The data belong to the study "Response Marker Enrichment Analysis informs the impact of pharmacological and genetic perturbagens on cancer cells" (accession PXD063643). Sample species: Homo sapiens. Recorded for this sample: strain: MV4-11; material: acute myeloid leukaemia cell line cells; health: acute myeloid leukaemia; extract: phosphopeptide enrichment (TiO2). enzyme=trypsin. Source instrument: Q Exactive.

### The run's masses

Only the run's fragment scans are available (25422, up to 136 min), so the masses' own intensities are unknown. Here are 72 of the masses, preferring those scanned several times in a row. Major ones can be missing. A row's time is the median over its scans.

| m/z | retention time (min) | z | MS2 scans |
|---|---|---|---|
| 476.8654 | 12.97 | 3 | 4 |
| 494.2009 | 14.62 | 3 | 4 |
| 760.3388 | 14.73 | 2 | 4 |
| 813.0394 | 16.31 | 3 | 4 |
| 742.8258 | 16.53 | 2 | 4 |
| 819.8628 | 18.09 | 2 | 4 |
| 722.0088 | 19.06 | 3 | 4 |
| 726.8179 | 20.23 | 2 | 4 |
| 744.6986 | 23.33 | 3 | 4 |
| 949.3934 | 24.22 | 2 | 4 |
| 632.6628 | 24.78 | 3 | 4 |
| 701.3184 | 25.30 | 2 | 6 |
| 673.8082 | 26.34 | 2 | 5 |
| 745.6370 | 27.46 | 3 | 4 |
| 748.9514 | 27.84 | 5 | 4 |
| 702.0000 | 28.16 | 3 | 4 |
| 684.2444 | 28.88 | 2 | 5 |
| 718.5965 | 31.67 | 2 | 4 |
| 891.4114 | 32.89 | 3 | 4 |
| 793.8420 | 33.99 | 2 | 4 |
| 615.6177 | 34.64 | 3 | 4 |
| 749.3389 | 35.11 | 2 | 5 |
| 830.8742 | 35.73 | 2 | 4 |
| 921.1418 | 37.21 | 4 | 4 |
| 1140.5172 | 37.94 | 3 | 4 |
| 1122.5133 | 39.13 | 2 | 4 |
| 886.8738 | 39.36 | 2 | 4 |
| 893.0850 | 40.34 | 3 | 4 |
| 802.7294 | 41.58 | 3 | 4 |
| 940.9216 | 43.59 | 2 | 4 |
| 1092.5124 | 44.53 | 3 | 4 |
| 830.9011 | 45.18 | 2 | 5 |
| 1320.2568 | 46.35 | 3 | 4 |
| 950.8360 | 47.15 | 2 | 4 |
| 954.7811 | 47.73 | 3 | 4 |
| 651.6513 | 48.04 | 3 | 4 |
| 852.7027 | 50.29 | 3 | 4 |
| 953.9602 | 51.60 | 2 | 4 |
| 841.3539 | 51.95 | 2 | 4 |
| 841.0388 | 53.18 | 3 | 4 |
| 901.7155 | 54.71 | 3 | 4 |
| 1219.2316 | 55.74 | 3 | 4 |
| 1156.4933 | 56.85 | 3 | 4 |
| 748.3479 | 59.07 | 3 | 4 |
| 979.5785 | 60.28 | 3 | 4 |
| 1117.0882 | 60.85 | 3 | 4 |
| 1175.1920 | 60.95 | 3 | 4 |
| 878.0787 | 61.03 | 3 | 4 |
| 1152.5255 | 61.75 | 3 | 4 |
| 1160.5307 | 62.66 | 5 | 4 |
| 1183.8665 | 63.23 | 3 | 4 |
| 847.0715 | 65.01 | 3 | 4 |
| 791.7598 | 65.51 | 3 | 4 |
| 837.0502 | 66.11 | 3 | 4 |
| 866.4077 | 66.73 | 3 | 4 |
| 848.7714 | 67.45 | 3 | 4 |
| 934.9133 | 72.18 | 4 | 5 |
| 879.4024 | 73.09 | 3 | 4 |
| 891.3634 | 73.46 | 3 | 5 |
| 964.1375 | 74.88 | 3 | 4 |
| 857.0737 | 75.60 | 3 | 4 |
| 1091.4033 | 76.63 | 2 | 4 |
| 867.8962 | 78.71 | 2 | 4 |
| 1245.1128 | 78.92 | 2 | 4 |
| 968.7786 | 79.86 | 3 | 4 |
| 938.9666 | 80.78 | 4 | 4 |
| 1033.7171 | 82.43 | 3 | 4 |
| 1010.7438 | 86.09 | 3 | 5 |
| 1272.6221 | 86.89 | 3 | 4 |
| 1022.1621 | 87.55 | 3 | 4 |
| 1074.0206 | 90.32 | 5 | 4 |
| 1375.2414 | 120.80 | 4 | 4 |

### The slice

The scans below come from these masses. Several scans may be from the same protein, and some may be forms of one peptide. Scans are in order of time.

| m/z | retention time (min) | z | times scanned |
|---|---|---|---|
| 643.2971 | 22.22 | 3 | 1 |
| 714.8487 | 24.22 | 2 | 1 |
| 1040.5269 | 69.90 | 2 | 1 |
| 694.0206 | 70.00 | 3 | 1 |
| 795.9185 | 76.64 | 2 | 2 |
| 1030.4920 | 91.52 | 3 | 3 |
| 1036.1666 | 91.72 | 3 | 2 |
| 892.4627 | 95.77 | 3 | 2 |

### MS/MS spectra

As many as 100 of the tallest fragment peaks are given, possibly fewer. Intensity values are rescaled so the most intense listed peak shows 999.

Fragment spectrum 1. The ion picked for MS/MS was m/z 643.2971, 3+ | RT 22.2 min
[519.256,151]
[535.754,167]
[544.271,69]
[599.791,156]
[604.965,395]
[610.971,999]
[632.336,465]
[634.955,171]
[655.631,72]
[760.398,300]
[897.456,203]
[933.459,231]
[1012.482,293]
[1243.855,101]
Possible sequences:
1. GS(ph)RGPGNPLDHQITNER, 0.90
From: Melanoma inhibitory activity protein 2 (MIA2, Q96PC5)
Peaks accounted for:
  519.256 y4+
  632.336 y5+
  760.398 y6+
  897.456 y7+
  1012.482 y8+
  933.459 b10-H3PO4+
  535.754 b11-H3PO4++
  599.791 b12-H3PO4++

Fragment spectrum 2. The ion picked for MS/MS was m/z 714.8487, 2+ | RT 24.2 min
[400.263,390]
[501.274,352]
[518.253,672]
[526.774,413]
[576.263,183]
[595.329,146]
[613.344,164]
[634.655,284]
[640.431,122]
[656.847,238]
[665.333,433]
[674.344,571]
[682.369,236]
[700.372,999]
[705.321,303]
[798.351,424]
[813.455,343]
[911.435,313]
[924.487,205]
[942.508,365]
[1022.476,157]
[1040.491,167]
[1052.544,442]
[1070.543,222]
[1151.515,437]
Possible sequences:
1. FIQELSGSS(ph)PKR, 0.80
2. FIQELSGS(ph)SPKR, 0.10
From: Transcription factor AP-4 (TFAP4, Q01664)
Peaks accounted for (top candidate):
  400.263 y3+
  798.351 y7+
  911.435 y8+
  1040.491 y9+
  518.253 b4+
  813.455 y8-H3PO4+
  942.508 y9-H3PO4+
  1022.476 y9-H2O+
  1070.543 y10-H3PO4+
  1151.515 y10-NH3+
  576.263 y10-NH3++
  613.344 b5-H2O+
  700.372 b6-H2O+

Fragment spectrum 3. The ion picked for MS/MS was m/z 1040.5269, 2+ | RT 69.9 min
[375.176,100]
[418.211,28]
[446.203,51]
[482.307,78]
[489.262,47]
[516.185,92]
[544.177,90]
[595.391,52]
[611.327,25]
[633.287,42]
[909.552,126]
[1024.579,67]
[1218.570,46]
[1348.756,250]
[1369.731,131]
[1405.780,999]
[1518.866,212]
Possible sequences:
1. EPS(ph)PALGPNLDGSGLLPRPI, 0.90
From: E3 ubiquitin-protein ligase TRIM56 (TRIM56, Q9BRZ2)
Peaks accounted for:
  482.307 y4+
  595.391 y5+
  909.552 y9+
  1024.579 y10+
  1348.756 y13+
  1405.780 y14+
  1518.866 y15+
  544.177 b5-H2O+

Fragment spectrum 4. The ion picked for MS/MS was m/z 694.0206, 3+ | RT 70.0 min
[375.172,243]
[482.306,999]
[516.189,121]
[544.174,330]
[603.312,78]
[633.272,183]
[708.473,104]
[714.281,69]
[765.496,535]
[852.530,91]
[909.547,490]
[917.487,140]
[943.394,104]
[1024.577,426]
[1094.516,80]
Same neutral mass as scan 3, in a different charge state and at about the same time. Recurring here: that scan's y4+, y9+ and y10+.
Possible sequences:
1. EPS(ph)PALGPNLDGSGLLPRPI, 0.90
From: E3 ubiquitin-protein ligase TRIM56 (TRIM56, Q9BRZ2)
Peaks accounted for:
  482.306 y4+
  708.473 y6+
  765.496 y7+
  852.530 y8+
  909.547 y9+
  1024.577 y10+
  943.394 b9+
  544.174 b5-H2O+
  714.281 b7-H2O+

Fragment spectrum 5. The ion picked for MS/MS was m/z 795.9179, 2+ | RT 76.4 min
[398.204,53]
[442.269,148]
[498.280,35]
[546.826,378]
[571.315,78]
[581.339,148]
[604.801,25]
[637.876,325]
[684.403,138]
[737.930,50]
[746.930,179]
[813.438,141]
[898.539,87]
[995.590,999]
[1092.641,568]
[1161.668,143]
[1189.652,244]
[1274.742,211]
Possible sequences:
1. AFLS(ph)PPTLLEGPLR, 0.99
From: Melanoma inhibitory activity protein 2 (MIA2, Q96PC5)
Peaks accounted for:
  571.315 y5+
  684.403 y6+
  898.539 y8+
  995.590 y9+
  1092.641 y10+
  546.826 y10++
  1161.668 y11-H3PO4+
  581.339 y11-H3PO4++
  1274.742 y12-H3PO4+
  637.876 y12-H3PO4++
  746.930 parent-H3PO4++

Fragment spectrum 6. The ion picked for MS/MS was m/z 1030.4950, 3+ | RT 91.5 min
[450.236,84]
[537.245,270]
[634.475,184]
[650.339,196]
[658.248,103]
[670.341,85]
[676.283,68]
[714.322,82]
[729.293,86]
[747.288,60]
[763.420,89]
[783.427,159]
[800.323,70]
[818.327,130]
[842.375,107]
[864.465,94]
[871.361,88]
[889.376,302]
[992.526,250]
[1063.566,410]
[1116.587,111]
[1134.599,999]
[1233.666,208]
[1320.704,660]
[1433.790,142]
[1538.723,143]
Possible sequences:
1. S(ph)MSETGTAAAPGVSSELLSVAAQTLLSSDTK, 0.35
2. SMS(ph)ETGTAAAPGVSSELLSVAAQTLLSSDTK, 0.20
3. SMSETGT(ph)AAAPGVSSELLSVAAQTLLSSDTK, 0.15
4. SMSET(ph)GTAAAPGVSSELLSVAAQTLLSSDTK, 0.10
From: Protein capicua homolog (CIC, Q96RK0), if the peptide is right
Peaks accounted for (top candidate):
  537.245 y5+
  650.339 y6+
  763.420 y7+
  864.465 y8+
  992.526 y9+
  1063.566 y10+
  1134.599 y11+
  1233.666 y12+
  1320.704 y13+
  1433.790 y14+
  1116.587 y11-H2O+
  747.288 b8-H3PO4+
  818.327 b9-H3PO4+
  889.376 b10-H3PO4+

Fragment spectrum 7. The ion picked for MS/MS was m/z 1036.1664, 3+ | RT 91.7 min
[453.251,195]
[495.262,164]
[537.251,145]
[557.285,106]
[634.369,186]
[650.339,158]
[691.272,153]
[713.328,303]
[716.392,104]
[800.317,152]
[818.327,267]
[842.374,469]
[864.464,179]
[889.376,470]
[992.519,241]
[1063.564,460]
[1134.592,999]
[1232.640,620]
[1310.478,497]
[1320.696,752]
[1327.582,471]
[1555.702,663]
Possible sequences:
1. S(ph)MSETGTAAAP(ox)GVSSELLSVAAQTLLSSDTK isolated at M+1, 0.15
2. SM(ox)S(ph)ETGTAAAPGVSSELLSVAAQTLLSSDTK isolated at M+1, 0.15
3. S(ph)M(ox)SETGTAAAPGVSSELLSVAAQTLLSSDTK isolated at M+1, 0.15
4. SM(ox)SETGTAAAPGVS(ph)SELLSVAAQTLLSSDTK isolated at M+1, 0.10
From: Protein capicua homolog (CIC, Q96RK0), if the peptide is right
Peaks accounted for (top candidate):
  537.251 y5+
  650.339 y6+
  864.464 y8+
  992.519 y9+
  1063.564 y10+
  1134.592 y11+
  1320.696 y13+
  818.327 b9-H3PO4+
  889.376 b10-H3PO4+

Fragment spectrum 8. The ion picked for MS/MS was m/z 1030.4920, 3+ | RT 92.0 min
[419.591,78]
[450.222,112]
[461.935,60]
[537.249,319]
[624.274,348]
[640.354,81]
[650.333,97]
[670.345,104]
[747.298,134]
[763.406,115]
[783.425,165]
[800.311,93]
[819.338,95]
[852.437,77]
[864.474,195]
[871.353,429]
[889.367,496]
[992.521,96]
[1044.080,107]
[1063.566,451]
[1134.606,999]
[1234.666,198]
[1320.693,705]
Possible sequences:
1. S(ph)MSETGTAAAPGVSSELLSVAAQTLLSSDTK, 0.30
2. SMS(ph)ETGTAAAPGVSSELLSVAAQTLLSSDTK, 0.20
3. SMSETGT(ph)AAAPGVSSELLSVAAQTLLSSDTK, 0.15
4. SMSET(ph)GTAAAPGVSSELLSVAAQTLLSSDTK, 0.15
From: Protein capicua homolog (CIC, Q96RK0), if the peptide is right
Peaks accounted for (top candidate):
  450.222 y4+
  537.249 y5+
  650.333 y6+
  763.406 y7+
  864.474 y8+
  992.521 y9+
  1063.566 y10+
  1134.606 y11+
  1320.693 y13+
  747.298 b8-H3PO4+
  889.367 b10-H3PO4+

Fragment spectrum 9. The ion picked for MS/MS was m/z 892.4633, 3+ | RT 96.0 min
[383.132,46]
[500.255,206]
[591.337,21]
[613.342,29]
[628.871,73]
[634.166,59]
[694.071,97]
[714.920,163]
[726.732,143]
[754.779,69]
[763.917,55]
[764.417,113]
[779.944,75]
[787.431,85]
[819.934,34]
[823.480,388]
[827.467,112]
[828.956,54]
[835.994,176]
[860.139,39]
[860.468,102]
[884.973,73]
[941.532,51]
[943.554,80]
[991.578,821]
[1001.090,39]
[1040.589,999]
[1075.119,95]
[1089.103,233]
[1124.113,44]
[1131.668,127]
Possible sequences:
1. AFLS(ph)PPTLLEGPLRLS(ph)PLLPGGGGR, 0.90
From: Melanoma inhibitory activity protein 2 (MIA2, Q96PC5)
Peaks accounted for:
  500.255 y6+
  613.342 y7+
  823.480 y9+
  763.917 y15++
  884.973 y17++
  941.532 y18++
  1040.589 y20++
  1089.103 y21++
  714.920 y15-H3PO4++
  819.934 y16-NH3++
  835.994 y17-H3PO4++
  991.578 y20-H3PO4++

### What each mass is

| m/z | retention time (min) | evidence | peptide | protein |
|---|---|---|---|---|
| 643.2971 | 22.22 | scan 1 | GS(ph)RGPGNPLDHQITNER | MIA2 |
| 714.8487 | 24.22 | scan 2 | FIQELSGSS(ph)PKR (site uncertain) | TFAP4 |
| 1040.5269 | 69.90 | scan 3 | EPS(ph)PALGPNLDGSGLLPRPI | TRIM56 |
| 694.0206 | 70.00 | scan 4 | EPS(ph)PALGPNLDGSGLLPRPI | TRIM56 |
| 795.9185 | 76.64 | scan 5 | AFLS(ph)PPTLLEGPLR | MIA2 |
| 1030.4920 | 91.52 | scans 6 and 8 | S(ph)MSETGTAAAPGVSSELLSVAAQTLLSSDTK (only a guess) | CIC, if the peptide is right |
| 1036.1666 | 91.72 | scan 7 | S(ph)MSETGTAAAP(ox)GVSSELLSVAAQTLLSSDTK isolated at M+1 (only a guess) | CIC, if the peptide is right |
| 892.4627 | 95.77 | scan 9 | AFLS(ph)PPTLLEGPLRLS(ph)PLLPGGGGR | MIA2 |

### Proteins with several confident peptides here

- Scans 1, 5 and 9: 3 peptides of Melanoma inhibitory activity protein 2 (MIA2, Q96PC5). These scans cover residues 1141-1182 of its 1412 residues.